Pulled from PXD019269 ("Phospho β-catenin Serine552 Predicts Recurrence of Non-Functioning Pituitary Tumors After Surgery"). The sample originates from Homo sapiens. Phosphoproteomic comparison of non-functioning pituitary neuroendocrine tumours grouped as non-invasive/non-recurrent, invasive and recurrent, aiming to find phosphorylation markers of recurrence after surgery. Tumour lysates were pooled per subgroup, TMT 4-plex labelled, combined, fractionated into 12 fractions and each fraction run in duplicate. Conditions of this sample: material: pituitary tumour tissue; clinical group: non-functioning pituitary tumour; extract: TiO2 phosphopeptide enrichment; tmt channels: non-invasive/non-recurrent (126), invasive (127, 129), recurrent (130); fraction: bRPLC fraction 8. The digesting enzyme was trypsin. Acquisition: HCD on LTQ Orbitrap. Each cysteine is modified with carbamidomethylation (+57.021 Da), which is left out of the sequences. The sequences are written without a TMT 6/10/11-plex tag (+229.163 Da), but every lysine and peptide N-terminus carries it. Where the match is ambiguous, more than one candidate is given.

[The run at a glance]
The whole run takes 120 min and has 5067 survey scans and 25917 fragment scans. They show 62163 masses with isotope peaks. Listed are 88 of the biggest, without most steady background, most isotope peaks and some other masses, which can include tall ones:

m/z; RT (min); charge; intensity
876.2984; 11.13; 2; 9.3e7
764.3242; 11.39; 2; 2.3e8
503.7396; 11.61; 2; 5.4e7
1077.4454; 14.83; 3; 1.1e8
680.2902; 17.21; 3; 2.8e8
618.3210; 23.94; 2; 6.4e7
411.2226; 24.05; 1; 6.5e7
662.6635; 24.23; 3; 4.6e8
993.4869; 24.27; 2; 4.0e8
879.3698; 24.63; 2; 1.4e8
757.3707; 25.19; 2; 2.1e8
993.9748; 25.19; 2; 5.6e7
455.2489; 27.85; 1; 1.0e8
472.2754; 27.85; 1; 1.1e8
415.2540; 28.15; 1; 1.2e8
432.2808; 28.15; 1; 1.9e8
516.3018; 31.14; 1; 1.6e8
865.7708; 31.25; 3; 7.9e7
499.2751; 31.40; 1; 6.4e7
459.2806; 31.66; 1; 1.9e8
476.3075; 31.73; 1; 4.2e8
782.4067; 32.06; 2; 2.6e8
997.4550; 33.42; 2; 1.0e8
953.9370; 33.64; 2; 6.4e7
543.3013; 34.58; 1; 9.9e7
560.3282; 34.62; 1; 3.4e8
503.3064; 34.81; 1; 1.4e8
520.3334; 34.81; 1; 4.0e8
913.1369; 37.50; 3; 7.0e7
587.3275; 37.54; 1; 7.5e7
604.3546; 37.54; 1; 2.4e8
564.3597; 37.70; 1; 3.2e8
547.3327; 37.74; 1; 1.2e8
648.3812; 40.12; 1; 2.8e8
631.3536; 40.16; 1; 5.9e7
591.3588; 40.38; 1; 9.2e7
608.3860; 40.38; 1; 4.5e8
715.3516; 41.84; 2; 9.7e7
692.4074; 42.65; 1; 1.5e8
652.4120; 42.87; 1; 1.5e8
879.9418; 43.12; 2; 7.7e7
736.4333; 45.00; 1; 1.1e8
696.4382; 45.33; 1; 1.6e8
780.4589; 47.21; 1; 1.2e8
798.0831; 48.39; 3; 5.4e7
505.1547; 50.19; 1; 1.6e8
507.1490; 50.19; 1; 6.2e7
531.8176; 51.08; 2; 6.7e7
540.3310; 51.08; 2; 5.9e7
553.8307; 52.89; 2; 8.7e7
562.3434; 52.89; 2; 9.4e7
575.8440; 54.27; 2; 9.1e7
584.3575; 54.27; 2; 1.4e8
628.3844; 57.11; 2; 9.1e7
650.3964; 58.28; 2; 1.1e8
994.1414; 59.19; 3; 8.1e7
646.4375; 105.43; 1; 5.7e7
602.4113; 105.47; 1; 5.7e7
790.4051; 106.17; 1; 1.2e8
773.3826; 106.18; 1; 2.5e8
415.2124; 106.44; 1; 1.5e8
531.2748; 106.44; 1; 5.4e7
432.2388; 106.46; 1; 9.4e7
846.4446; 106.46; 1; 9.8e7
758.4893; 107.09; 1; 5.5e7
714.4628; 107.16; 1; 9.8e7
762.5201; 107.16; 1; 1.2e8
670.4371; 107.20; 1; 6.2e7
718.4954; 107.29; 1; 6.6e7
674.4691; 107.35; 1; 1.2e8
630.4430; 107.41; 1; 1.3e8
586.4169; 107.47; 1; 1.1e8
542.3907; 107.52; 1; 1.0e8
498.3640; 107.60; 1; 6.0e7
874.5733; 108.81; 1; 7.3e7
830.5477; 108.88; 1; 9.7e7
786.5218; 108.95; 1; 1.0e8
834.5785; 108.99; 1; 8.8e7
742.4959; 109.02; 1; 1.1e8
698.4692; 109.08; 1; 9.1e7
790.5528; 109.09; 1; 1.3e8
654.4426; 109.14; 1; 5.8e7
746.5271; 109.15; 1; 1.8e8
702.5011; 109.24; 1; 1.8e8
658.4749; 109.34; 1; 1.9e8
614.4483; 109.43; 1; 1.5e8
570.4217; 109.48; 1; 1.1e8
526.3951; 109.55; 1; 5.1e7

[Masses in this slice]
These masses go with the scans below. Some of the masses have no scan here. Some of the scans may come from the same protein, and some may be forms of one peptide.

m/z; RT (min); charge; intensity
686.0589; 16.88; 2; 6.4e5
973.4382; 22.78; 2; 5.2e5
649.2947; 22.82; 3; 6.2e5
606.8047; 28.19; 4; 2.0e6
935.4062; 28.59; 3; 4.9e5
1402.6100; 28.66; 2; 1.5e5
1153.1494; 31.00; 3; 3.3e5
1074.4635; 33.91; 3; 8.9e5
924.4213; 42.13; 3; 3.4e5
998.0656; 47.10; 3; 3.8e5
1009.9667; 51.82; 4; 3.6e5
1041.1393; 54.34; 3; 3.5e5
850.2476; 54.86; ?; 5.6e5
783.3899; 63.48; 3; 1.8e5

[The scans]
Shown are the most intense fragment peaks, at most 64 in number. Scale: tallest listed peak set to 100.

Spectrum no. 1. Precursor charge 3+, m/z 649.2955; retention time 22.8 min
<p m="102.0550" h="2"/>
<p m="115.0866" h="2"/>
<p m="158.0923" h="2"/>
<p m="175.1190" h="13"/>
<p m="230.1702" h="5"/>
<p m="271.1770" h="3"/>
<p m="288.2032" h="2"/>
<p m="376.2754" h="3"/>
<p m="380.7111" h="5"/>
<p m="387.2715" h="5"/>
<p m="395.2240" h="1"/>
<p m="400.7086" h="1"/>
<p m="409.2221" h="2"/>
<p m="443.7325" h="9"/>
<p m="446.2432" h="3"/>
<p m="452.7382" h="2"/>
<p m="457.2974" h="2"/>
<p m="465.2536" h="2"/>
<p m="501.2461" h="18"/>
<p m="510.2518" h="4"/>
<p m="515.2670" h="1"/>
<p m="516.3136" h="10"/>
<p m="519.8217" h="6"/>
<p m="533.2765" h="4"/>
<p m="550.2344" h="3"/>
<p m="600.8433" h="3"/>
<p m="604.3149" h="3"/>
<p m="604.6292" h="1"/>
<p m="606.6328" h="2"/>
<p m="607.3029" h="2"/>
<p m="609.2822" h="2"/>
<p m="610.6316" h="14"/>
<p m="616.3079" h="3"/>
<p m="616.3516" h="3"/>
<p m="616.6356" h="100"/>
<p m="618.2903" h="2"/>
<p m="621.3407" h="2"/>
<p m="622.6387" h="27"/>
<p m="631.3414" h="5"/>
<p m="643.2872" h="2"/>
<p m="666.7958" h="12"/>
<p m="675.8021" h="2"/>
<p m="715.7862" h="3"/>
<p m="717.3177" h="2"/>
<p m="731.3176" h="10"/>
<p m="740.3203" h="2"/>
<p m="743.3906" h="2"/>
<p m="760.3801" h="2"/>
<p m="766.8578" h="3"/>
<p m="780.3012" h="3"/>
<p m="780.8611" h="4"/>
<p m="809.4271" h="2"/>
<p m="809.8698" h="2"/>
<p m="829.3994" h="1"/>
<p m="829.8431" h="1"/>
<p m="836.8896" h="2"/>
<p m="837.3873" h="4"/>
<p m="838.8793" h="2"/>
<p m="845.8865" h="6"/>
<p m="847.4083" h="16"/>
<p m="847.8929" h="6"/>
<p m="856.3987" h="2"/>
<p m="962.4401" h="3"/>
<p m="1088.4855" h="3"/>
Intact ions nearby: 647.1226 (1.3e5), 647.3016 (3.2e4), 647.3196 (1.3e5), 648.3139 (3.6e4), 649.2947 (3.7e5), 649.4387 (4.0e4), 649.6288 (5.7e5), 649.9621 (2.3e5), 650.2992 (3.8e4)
Top candidate: SESARGS[+79.9663]DSEDEVLR [very high, 99%]
Fragment matches: 102.0550 imm. E, 158.0923 y1-NH3, 175.1190 y1, 230.1702 whole tag, 271.1770 y2-NH3, 288.2032 y2, 380.7111 b5++, 387.2715 y3, 400.7086 b6-NH3++, 409.2221 b6++, 443.7325 b7-H3PO4++, 446.2432 b2, 501.2461 b8-H3PO4++, 515.2670 b3-H2O, 516.3136 y4, 533.2765 b3, 550.2344 b8++, 604.3149 b4, 609.2822 b10-H3PO4++, 616.6356 precursor-H3PO4+++, 631.3414 y5, 643.2872 precursor-H2O+++, 666.7958 b11-H3PO4++, 715.7862 b11++, 731.3176 b12-H3PO4++, 743.3906 b5-NH3, 760.3801 y6, 780.3012 b12++, 829.3994 y7-H2O, 829.8431 b13++, 837.3873 b14-H3PO4++, 847.4083 y7, 962.4401 y8, 1088.4855 y10-H3PO4

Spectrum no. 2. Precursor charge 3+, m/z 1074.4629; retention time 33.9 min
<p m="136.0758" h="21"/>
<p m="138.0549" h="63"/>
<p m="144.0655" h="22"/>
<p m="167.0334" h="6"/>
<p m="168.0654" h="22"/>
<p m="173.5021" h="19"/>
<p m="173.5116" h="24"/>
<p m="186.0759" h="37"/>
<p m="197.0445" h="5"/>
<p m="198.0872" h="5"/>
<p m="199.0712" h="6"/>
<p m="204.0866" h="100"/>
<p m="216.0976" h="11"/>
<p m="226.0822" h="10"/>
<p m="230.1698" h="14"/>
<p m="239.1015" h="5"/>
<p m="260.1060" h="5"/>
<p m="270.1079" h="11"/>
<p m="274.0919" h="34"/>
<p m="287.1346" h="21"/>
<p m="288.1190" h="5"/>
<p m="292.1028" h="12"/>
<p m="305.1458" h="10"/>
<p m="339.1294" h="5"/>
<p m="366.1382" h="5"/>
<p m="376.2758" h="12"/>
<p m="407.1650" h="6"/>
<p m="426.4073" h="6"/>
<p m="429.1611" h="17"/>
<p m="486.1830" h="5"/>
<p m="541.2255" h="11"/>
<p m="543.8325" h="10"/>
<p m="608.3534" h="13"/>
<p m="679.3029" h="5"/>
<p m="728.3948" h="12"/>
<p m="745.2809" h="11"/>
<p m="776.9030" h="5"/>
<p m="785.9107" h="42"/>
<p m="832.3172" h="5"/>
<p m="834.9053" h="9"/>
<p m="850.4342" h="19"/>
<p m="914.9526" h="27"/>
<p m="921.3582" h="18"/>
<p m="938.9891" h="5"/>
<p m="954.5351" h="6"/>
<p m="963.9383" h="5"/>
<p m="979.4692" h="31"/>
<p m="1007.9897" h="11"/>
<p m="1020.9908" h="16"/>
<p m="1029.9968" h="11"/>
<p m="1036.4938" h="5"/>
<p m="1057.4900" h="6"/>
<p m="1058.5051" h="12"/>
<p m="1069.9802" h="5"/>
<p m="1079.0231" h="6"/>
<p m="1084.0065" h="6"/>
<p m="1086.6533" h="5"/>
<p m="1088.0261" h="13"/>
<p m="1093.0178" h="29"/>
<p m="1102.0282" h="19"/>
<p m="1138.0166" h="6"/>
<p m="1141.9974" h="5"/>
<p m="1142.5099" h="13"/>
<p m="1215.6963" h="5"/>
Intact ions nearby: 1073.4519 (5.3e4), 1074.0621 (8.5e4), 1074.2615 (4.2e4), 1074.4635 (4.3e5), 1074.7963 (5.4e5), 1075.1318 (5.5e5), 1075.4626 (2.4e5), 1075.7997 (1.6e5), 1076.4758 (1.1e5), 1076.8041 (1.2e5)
Top candidate: EKLQEEGGGS[+79.9663]DEEETGSPSEDGMQSA [high, 90%]
Fragment matches: 230.1698 whole tag, 287.1346 y3-H2O, 288.1190 y3-NH3, 305.1458 y3, 429.1611 internal-PSED, 486.1830 internal-PSEDG, 543.8325 b5++, 608.3534 b6++, 728.3948 b10-H3PO4++, 785.9107 b11-H3PO4++, 834.9053 b11++, 850.4342 b12-H3PO4++, 914.9526 b13-H3PO4++, 921.3582 y9, 963.9383 b13++, 979.4692 b14-H3PO4++, 1029.9968 b15-H3PO4++, 1058.5051 b16-H3PO4++, 1069.9802 b15-H2O++, 1086.6533 b5, 1102.0282 b17-H3PO4++, 1141.9974 b17-H2O++, 1142.5099 b17-NH3++, 1215.6963 b6

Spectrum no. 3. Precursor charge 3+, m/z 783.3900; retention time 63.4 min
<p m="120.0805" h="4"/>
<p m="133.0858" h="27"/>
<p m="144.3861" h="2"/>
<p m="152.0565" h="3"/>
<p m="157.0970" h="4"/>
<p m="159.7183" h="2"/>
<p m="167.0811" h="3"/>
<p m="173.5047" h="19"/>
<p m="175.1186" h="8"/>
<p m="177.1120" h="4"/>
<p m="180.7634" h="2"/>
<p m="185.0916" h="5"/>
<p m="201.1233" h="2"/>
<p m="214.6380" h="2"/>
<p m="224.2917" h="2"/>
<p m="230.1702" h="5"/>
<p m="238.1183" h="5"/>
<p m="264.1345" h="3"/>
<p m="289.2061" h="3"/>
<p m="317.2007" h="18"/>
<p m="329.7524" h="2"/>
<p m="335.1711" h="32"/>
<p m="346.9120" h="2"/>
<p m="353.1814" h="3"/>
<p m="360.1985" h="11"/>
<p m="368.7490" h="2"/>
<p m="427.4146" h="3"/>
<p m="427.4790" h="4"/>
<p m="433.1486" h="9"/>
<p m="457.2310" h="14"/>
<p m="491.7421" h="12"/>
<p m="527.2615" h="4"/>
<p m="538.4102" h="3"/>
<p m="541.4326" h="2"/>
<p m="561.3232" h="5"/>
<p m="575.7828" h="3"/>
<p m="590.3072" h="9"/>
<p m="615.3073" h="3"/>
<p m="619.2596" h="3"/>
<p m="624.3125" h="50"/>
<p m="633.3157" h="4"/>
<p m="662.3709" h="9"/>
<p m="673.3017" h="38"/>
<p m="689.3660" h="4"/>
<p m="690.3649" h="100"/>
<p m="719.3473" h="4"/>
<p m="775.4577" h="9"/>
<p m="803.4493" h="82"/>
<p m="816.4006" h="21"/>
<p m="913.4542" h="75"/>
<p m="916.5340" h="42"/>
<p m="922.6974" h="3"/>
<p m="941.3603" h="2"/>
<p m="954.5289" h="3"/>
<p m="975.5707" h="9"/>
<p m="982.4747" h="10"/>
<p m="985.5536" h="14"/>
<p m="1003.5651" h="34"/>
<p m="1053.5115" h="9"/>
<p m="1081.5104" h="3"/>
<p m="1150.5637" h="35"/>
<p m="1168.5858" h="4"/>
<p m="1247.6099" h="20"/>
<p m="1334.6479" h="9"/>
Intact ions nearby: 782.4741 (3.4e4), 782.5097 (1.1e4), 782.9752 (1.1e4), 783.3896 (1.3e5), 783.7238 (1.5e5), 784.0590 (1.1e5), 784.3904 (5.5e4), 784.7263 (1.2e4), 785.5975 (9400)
Top candidate: SPFEIISPPAS[+79.9663]PPEMVGQR [very high, 99%]
Fragment matches: 120.0805 imm. F, 157.0970 internal-VG, 167.0811 internal-SP-H2O, 175.1186 y1, 185.0916 internal-SP, 201.1233 internal-IS, 230.1702 whole tag, 289.2061 a1, 317.2007 b1, 353.1814 internal-SPPA, 360.1985 y3, 433.1486 internal-PPAS[+79.9663], 457.2310 y8++, 491.7421 y9-H3PO4++, 527.2615 y10-H3PO4++, 561.3232 b3, 575.7828 y11-H3PO4++, 590.3072 y5, 624.3125 y12-H3PO4++, 662.3709 a4, 673.3017 y12++, 690.3649 b4, 719.3473 y6, 775.4577 a5, 803.4493 b5, 816.4006 y7, 913.4542 y8, 916.5340 b6, 975.5707 a7, 982.4747 y9-H3PO4, 985.5536 b7-H2O, 1003.5651 b7, 1053.5115 y10-H3PO4, 1150.5637 y11-H3PO4, 1247.6099 y12-H3PO4, 1334.6479 y13-H3PO4

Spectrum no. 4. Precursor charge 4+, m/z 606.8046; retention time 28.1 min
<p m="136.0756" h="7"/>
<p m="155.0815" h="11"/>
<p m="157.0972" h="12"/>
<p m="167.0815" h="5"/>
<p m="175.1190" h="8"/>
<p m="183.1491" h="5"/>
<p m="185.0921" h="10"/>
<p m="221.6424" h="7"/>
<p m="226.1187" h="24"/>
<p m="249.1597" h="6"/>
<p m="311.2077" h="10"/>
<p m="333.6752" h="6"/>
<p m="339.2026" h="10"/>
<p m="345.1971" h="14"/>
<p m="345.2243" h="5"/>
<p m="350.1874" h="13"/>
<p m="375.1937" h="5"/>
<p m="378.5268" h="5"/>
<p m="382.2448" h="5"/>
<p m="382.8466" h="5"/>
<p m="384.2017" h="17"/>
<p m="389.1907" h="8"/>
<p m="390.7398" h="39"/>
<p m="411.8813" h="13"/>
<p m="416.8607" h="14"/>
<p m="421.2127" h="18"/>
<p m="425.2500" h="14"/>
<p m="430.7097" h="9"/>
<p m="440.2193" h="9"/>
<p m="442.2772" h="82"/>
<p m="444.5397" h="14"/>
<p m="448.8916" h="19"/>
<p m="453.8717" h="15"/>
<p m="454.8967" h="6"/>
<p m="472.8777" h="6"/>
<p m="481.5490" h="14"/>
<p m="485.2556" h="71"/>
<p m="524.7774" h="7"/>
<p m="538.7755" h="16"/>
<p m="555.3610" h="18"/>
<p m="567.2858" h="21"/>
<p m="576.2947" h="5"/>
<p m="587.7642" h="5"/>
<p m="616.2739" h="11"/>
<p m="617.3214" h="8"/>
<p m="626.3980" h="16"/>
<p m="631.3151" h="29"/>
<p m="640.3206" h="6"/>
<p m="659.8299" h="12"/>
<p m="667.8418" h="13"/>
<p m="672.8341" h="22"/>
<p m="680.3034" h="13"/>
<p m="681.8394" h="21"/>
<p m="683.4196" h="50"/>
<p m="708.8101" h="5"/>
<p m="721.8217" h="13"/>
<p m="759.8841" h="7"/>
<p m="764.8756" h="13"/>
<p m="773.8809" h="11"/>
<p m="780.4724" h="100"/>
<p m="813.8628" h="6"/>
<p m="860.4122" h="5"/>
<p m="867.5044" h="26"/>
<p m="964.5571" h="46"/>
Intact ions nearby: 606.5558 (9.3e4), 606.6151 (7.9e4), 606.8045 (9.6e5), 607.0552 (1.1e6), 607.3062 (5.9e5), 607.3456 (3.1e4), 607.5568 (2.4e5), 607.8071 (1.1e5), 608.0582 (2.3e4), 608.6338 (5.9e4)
Top candidate: DAS[+79.9663]PGRGSHGQTPSPGALPLGR [high, 95%]
Fragment matches: 155.0815 internal-PG, 157.0972 internal-PS-CO, 167.0815 internal-PS-H2O, 175.1190 y1, 185.0921 internal-PS, 221.6424 y4++, 226.1187 internal-PGA, 339.2026 internal-PGAL, 345.1971 b1, 345.2243 y3, 390.7398 y8++, 425.2500 y4-NH3, 442.2772 y4, 453.8717 b11+++, 485.2556 b3-H3PO4, 538.7755 b9-H3PO4++, 555.3610 y5, 567.2858 b10-H3PO4++, 587.7642 b9++, 616.2739 b10++, 626.3980 y6, 631.3151 b11-H3PO4++, 680.3034 b11++, 681.8394 b12-H3PO4++, 683.4196 y7, 721.8217 b12-H2O++, 773.8809 b14-H3PO4++, 780.4724 y8, 813.8628 b14-H2O++, 867.5044 y9, 964.5571 y10

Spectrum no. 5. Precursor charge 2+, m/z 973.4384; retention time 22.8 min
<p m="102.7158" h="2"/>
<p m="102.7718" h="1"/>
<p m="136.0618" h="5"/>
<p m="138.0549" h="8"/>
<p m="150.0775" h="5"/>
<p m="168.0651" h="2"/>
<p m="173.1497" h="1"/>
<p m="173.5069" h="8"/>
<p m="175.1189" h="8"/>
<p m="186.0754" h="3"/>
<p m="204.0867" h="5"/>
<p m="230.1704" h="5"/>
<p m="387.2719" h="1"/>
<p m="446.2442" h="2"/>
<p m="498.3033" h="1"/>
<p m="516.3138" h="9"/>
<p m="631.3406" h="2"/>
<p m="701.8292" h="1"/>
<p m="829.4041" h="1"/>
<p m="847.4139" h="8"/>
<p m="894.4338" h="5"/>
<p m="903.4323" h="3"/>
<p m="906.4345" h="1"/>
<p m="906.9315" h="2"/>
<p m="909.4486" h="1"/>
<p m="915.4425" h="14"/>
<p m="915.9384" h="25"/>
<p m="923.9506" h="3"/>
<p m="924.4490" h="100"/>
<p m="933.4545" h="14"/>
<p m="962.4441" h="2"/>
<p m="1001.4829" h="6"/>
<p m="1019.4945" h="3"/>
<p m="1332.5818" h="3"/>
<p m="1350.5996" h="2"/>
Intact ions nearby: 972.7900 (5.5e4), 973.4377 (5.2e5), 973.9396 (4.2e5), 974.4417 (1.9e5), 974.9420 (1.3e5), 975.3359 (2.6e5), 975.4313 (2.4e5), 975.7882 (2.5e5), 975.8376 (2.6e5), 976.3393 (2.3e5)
Top candidate: SESARGS[+79.9663]DSEDEVLR [low, 50%]; else SES[+79.9663]ARGSDSEDEVLR [low, 45%]
Positional isomers that this scan does not fully resolve.
Fragment matches for the leading candidate: 175.1189 y1, 230.1704 whole tag, 387.2719 y3, 446.2442 b2, 498.3033 y4-H2O, 516.3138 y4, 631.3406 y5, 701.8292 y13-H3PO4++, 829.4041 y7-H2O, 847.4139 y7, 924.4490 precursor-H3PO4++, 962.4441 y8, 1001.4829 b8-H3PO4, 1332.5818 b11-H3PO4

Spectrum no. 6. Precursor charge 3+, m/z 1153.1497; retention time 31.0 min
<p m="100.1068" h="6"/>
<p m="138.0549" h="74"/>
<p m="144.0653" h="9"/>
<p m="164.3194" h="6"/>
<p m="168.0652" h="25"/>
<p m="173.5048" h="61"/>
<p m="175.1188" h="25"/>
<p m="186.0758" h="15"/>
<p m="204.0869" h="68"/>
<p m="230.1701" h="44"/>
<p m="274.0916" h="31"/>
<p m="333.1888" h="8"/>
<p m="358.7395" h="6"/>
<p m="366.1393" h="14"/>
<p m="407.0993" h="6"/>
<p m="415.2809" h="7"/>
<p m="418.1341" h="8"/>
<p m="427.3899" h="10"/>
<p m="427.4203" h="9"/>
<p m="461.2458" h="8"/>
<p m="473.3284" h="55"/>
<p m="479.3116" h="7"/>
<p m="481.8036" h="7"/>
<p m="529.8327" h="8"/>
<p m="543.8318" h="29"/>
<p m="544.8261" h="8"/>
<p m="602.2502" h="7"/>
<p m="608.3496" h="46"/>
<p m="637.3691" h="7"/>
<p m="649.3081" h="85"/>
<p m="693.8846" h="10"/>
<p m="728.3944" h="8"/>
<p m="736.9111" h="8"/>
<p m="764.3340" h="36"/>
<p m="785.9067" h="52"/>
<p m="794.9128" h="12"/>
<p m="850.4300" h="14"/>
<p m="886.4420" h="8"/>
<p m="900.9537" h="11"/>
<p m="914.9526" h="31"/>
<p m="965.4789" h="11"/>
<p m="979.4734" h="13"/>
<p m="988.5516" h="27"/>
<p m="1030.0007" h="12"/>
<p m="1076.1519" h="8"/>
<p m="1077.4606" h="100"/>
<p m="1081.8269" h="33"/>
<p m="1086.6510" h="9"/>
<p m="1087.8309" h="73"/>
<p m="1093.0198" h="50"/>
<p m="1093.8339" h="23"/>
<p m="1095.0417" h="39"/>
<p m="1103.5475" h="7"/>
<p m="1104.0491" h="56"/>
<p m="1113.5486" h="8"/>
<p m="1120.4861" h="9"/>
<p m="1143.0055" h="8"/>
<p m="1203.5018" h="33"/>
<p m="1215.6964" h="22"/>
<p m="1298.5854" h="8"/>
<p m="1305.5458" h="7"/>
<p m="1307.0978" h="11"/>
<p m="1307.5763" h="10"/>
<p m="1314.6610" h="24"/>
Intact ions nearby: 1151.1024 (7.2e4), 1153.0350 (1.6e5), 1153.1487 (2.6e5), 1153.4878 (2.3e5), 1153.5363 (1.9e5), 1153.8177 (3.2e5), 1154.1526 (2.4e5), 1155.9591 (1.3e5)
Against scan 2, this peptide measures about 236.06 Da heavier. Recurring here: that scan's b5, b5++, b6 and b6++.
Top candidate: EKLQEEGGGS[+79.9663]DEEETGS[+79.9663]PSEDGMQSAR [very high, 98%]
Fragment matches: 175.1188 y1, 230.1701 whole tag, 333.1888 y3, 358.7395 b2++, 415.2809 b3++, 461.2458 y4, 479.3116 b4++, 543.8318 b5++, 602.2502 y12-H3PO4++, 608.3496 b6++, 649.3081 y6, 693.8846 b9++, 728.3944 b10-H3PO4++, 764.3340 y7, 785.9067 b11-H3PO4++, 850.4300 b12-H3PO4++, 914.9526 b13-H3PO4++, 979.4734 b14-H3PO4++, 1030.0007 b15-H3PO4++, 1077.4606 y10, 1086.6510 b5, 1120.4861 precursor-H3PO4+++, 1203.5018 y12-H3PO4, 1215.6964 b6

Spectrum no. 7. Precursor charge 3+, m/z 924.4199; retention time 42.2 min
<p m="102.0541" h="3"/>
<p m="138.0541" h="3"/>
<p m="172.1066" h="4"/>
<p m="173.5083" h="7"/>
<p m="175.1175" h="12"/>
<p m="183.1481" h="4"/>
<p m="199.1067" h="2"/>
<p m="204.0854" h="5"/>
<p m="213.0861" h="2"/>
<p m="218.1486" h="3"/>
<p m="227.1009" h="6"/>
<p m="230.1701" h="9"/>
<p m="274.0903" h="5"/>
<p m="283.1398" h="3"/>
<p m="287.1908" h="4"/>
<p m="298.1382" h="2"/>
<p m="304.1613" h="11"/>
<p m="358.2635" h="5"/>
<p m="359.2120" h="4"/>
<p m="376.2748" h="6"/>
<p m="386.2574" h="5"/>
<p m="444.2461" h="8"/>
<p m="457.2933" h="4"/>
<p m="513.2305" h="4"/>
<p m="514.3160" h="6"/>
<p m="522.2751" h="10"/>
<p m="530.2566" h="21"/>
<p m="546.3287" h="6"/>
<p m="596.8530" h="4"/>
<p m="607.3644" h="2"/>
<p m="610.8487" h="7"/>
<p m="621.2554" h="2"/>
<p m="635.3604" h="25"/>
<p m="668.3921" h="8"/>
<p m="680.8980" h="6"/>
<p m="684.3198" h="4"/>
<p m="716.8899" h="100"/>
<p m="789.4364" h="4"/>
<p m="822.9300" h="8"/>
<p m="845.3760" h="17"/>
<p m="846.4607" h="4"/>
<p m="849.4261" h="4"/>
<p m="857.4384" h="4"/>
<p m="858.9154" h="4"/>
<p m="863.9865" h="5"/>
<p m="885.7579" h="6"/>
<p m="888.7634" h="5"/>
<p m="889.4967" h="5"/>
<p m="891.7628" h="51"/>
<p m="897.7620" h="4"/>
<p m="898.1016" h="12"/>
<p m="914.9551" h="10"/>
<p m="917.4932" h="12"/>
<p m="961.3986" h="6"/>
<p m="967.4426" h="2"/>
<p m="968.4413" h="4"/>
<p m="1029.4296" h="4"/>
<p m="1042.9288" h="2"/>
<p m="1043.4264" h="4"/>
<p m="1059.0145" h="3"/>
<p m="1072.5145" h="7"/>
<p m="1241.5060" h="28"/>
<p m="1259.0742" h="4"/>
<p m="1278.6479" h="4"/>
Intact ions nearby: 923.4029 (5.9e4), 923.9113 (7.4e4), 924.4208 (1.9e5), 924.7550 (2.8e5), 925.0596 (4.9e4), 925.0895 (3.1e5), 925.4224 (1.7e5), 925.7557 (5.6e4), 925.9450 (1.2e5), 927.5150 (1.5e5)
Top candidate: GVAGPGPIGREPDPDS[+79.9663]DWEPEER [very high, 99%]
Fragment matches: 102.0541 imm. E, 175.1175 y1, 199.1067 internal-EP-CO, 213.0861 internal-PD, 227.1009 internal-EP, 230.1701 whole tag, 283.1398 internal-AGPG, 287.1908 b1, 304.1613 y2, 358.2635 a2, 386.2574 b2, 457.2933 b3, 513.2305 y4-NH3, 514.3160 b4, 530.2566 y4, 546.3287 b10++, 610.8487 b11++, 621.2554 y10-H3PO4++, 668.3921 b6, 716.8899 b13++, 822.9300 b15++, 845.3760 y6, 857.4384 b16-H3PO4++, 891.7628 precursor-H3PO4+++, 914.9551 b17-H3PO4++, 1029.4296 y8-H3PO4, 1043.4264 y17-H2O++, 1072.5145 b19-H3PO4++, 1241.5060 y10-H3PO4

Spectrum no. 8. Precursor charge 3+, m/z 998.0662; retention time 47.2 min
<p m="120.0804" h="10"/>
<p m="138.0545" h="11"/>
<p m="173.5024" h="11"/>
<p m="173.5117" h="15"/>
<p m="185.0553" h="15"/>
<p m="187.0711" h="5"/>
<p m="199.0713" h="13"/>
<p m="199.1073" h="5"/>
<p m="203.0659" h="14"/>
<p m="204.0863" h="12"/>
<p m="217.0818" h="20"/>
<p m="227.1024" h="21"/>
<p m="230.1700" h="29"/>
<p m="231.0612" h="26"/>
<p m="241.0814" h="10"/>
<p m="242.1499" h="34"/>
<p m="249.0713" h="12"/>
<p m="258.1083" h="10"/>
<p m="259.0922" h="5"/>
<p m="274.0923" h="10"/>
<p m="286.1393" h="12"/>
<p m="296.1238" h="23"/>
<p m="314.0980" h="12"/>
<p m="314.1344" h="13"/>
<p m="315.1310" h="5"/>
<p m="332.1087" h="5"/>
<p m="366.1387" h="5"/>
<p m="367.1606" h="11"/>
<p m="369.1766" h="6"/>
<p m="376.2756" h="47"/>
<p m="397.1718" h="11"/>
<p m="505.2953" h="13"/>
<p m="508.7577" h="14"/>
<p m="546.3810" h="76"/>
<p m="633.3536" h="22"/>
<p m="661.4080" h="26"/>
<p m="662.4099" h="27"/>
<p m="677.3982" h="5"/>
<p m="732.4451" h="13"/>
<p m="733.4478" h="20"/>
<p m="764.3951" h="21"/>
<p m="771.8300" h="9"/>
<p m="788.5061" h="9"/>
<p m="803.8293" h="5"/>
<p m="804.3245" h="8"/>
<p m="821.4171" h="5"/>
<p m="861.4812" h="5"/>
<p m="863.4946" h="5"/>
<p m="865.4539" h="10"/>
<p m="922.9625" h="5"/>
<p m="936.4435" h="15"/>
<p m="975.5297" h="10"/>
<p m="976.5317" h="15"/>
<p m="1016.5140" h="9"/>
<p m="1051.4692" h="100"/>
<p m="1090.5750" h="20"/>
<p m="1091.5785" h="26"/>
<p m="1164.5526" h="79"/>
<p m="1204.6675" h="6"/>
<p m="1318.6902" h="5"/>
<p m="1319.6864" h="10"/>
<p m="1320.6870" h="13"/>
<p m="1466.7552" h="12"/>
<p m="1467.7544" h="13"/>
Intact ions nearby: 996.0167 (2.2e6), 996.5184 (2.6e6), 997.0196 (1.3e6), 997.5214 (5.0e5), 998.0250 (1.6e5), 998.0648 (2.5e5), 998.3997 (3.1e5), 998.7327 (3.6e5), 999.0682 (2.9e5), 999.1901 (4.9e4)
Top candidate: FQQMGDDLPESASESTEESDSEDDD [high, 90%]
Fragment matches: 120.0804 imm. F, 230.1700 whole tag, 231.0612 y2-H2O, 249.0713 y2, 296.1238 internal-PES-H2O, 314.0980 internal-ESD-H2O, 314.1344 internal-PES, 332.1087 internal-ESD, 505.2953 b2, 633.3536 b3, 764.3951 b4, 821.4171 b5, 936.4435 b6, 1051.4692 b7, 1164.5526 b8

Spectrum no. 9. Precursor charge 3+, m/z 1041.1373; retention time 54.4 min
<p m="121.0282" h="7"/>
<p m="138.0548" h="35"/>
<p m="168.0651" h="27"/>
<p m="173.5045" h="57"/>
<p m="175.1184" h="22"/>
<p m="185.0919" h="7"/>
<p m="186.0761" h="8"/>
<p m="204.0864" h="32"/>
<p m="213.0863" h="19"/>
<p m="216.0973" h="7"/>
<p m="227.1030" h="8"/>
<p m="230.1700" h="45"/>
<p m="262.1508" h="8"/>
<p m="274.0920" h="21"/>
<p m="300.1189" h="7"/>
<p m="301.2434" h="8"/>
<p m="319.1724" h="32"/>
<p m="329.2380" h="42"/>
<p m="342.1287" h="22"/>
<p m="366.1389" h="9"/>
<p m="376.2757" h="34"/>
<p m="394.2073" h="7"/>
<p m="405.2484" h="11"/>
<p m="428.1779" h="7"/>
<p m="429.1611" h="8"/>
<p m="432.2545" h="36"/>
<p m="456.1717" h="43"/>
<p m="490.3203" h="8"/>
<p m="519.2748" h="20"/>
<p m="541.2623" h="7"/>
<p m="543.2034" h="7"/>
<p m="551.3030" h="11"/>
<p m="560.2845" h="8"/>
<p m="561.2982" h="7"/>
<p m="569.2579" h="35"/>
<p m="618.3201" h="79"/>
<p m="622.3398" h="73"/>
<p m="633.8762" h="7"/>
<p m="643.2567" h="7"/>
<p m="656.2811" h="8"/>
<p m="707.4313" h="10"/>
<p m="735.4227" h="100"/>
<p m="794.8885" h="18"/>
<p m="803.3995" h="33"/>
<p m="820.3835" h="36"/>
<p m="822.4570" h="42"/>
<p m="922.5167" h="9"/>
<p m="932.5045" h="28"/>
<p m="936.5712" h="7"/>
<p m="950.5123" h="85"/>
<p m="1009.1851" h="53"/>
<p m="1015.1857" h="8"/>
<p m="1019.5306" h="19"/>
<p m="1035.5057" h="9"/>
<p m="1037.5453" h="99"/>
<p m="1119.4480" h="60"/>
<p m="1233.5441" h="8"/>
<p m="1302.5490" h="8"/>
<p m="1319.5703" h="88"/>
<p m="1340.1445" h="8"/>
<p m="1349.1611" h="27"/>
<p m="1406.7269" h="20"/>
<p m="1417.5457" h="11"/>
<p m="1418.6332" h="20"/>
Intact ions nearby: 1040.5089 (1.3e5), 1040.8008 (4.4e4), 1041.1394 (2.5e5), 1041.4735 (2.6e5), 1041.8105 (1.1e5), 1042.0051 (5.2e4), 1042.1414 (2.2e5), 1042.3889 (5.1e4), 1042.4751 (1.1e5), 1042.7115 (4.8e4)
Top candidate: GYTALSQSPDENLVSLDS[+79.9663]DSDGELGSR [high, 95%]
Fragment matches: 175.1184 y1, 185.0919 internal-SP, 213.0863 internal-PD, 216.0973 internal-SQ, 230.1700 whole tag, 262.1508 y2, 300.1189 internal-SPD, 319.1724 y3, 342.1287 internal-PDE, 428.1779 internal-QSPD, 429.1611 internal-SPDE, 432.2545 y4, 456.1717 internal-PDEN, 551.3030 b3, 561.2982 y5, 569.2579 internal-PDENL, 618.3201 y6, 622.3398 b4, 707.4313 a5, 735.4227 b5, 820.3835 y8, 822.4570 b6, 922.5167 a7, 932.5045 b7-H2O, 950.5123 b7, 1019.5306 b8-H2O, 1037.5453 b8, 1119.4480 y11-H3PO4, 1319.5703 y13-H3PO4, 1417.5457 y13, 1418.6332 y14-H3PO4

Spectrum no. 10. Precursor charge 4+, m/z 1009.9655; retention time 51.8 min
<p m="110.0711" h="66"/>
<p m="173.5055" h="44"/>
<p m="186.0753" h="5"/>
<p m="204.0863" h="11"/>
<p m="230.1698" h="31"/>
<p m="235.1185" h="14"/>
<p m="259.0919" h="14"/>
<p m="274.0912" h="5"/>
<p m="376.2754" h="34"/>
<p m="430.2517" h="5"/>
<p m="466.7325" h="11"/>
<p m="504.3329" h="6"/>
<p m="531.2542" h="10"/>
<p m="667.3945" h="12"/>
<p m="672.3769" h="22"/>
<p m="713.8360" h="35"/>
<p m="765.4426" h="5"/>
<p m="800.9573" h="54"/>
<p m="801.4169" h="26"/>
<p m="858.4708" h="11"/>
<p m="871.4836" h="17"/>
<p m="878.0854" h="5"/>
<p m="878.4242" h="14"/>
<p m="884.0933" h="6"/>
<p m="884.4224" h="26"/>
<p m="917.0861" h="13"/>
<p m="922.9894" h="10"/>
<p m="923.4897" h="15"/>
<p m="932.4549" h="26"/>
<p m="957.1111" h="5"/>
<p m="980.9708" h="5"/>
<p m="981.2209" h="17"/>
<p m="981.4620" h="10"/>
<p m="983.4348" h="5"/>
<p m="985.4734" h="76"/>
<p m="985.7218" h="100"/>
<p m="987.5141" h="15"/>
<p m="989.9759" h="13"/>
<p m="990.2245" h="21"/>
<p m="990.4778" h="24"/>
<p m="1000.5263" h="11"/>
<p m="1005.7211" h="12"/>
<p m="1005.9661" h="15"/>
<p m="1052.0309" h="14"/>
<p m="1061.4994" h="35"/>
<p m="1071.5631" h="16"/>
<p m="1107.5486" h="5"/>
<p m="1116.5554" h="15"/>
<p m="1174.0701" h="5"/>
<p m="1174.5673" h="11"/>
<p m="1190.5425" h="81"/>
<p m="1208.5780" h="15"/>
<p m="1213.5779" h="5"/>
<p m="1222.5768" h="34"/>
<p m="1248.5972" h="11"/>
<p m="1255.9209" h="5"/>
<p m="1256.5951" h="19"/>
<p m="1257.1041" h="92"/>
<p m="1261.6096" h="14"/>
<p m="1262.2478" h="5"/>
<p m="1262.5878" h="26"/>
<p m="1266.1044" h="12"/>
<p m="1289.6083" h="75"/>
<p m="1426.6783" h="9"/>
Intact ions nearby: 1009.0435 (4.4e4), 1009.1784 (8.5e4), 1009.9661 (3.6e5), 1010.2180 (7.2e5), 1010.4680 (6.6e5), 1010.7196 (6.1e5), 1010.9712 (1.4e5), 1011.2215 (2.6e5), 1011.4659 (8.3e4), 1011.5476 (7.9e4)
Top candidate: AELEEMEEVHPS[+79.9663]DEEEEDATKAEGFYQK [very high, 99%]
Fragment matches: 110.0711 imm. H, 230.1698 whole tag, 235.1185 internal-HP, 259.0919 internal-EE, 376.2754 y1, 430.2517 b2, 504.3329 y2, 667.3945 y3, 672.3769 b4, 713.8360 b10++, 765.4426 y9++, 800.9573 y10++, 801.4169 b5, 858.4708 y11++, 871.4836 y5, 922.9894 y12++, 923.4897 y12++ M+1, 932.4549 b6, 983.4348 b15-H3PO4++, 985.4734 precursor-H3PO4++++, 985.7218 precursor-H3PO4++++ M+1, 987.5141 y13++, 1000.5263 y6, 1052.0309 y14++, 1061.4994 b7, 1071.5631 y7, 1107.5486 y15-H2O++, 1116.5554 y15++, 1174.0701 y16++, 1174.5673 y16++ M+1, 1190.5425 b8, 1208.5780 y17-H3PO4++, 1257.1041 y18-H3PO4++, 1261.6096 a9, 1289.6083 b9, 1426.6783 b10

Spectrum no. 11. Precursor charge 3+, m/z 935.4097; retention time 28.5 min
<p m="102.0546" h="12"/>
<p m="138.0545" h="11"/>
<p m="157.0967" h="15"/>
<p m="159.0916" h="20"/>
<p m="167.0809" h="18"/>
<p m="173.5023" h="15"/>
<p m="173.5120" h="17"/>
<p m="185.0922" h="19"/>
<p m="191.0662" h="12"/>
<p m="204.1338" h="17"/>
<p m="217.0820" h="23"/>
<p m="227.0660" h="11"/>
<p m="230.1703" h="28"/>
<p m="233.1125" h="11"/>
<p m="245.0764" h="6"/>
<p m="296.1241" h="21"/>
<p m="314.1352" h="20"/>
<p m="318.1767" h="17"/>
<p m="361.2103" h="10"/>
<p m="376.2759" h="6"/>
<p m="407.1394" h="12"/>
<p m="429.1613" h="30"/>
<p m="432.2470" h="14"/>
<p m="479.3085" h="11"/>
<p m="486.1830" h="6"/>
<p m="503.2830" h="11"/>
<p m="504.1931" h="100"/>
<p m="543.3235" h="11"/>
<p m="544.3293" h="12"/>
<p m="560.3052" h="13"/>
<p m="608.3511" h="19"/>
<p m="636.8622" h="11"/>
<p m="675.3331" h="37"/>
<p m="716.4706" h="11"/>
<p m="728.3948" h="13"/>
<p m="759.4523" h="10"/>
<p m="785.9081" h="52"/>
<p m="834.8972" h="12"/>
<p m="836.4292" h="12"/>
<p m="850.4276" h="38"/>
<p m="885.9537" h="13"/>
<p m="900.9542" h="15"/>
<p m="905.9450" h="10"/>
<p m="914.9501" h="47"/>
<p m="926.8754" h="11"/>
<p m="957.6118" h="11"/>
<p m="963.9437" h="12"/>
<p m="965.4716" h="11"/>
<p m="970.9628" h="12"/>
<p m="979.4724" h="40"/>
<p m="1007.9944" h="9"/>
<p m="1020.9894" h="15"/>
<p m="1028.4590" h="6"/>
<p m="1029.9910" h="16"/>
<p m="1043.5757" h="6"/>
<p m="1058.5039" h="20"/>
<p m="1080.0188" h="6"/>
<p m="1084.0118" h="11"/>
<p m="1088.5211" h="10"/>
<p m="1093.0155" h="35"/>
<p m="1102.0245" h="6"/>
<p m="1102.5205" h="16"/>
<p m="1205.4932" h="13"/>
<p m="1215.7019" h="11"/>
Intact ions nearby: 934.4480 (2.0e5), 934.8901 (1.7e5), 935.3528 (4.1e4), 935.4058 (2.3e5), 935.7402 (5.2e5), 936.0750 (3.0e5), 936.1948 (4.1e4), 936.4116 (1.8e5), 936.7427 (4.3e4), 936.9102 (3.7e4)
Against scan 2, this peptide measures about 417.16 Da lighter. Recurring here: that scan's b6, b6++, b11++ and b13++. Shifted by that mass: that scan's y9 to 504.1931 (y5 here).
Top candidate: EKLQEEGGGS[+79.9663]DEEETGSPSEDG [very high, 99%]
Fragment matches: 102.0546 imm. E, 157.0967 internal-SP-CO, 167.0809 internal-SP-H2O, 185.0922 internal-SP, 191.0662 y2, 217.0820 internal-SE, 227.0660 internal-DE-H2O, 230.1703 whole tag, 245.0764 internal-DE, 296.1241 internal-PSE-H2O, 314.1352 internal-PSE, 407.1394 y4, 429.1613 internal-PSED, 479.3085 b4++, 486.1830 y5-H2O, 504.1931 y5, 608.3511 b6++, 636.8622 b7++, 716.4706 b2, 728.3948 b10-H3PO4++, 785.9081 b11-H3PO4++, 834.8972 b11++, 850.4276 b12-H3PO4++, 914.9501 b13-H3PO4++, 957.6118 b4, 963.9437 b13++, 979.4724 b14-H3PO4++, 1028.4590 b14++, 1029.9910 b15-H3PO4++, 1058.5039 b16-H3PO4++, 1102.0245 b17-H3PO4++, 1102.5205 b17-H3PO4++ M+1, 1215.7019 b6

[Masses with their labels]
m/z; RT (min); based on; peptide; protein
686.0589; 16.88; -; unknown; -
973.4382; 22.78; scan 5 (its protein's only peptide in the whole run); SESARGS[+79.9663]DSEDEVLR (site uncertain); LEO1 (rests on one peptide)
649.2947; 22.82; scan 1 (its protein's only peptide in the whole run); SESARGS[+79.9663]DSEDEVLR; LEO1 (rests on one peptide)
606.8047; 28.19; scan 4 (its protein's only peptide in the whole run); DAS[+79.9663]PGRGSHGQTPSPGALPLGR; SYN1 (rests on one peptide)
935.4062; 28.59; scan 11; EKLQEEGGGS[+79.9663]DEEETGSPSEDG; PWP1
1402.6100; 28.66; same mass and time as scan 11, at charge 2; EKLQEEGGGS[+79.9663]DEEETGSPSEDG; PWP1
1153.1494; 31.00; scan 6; EKLQEEGGGS[+79.9663]DEEETGS[+79.9663]PSEDGMQSAR; PWP1
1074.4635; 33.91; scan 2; EKLQEEGGGS[+79.9663]DEEETGSPSEDGMQSA; PWP1
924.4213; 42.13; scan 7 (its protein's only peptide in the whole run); GVAGPGPIGREPDPDS[+79.9663]DWEPEER; NGRN (rests on one peptide)
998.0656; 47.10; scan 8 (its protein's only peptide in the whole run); FQQMGDDLPESASESTEESDSEDDD; MRTO4 (rests on one peptide)
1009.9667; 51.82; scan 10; AELEEMEEVHPS[+79.9663]DEEEEDATKAEGFYQK; MAP1A
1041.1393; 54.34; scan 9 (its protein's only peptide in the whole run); GYTALSQSPDENLVSLDS[+79.9663]DSDGELGSR; FAM219B (rests on one peptide)
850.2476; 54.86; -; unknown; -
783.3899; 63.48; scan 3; SPFEIISPPAS[+79.9663]PPEMVGQR; MAP1A

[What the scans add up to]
- Scans 2, 6 and 11: 3 peptides of Periodic tryptophan protein 1 homolog (PWP1, Q13610). These scans cover residues 41-67 of its 501 residues.
- Scans 3 and 10: 2 peptides of Microtubule-associated protein 1A (MAP1A, P78559). These scans cover residues 656-683 and 1791-1809 of its 2803 residues.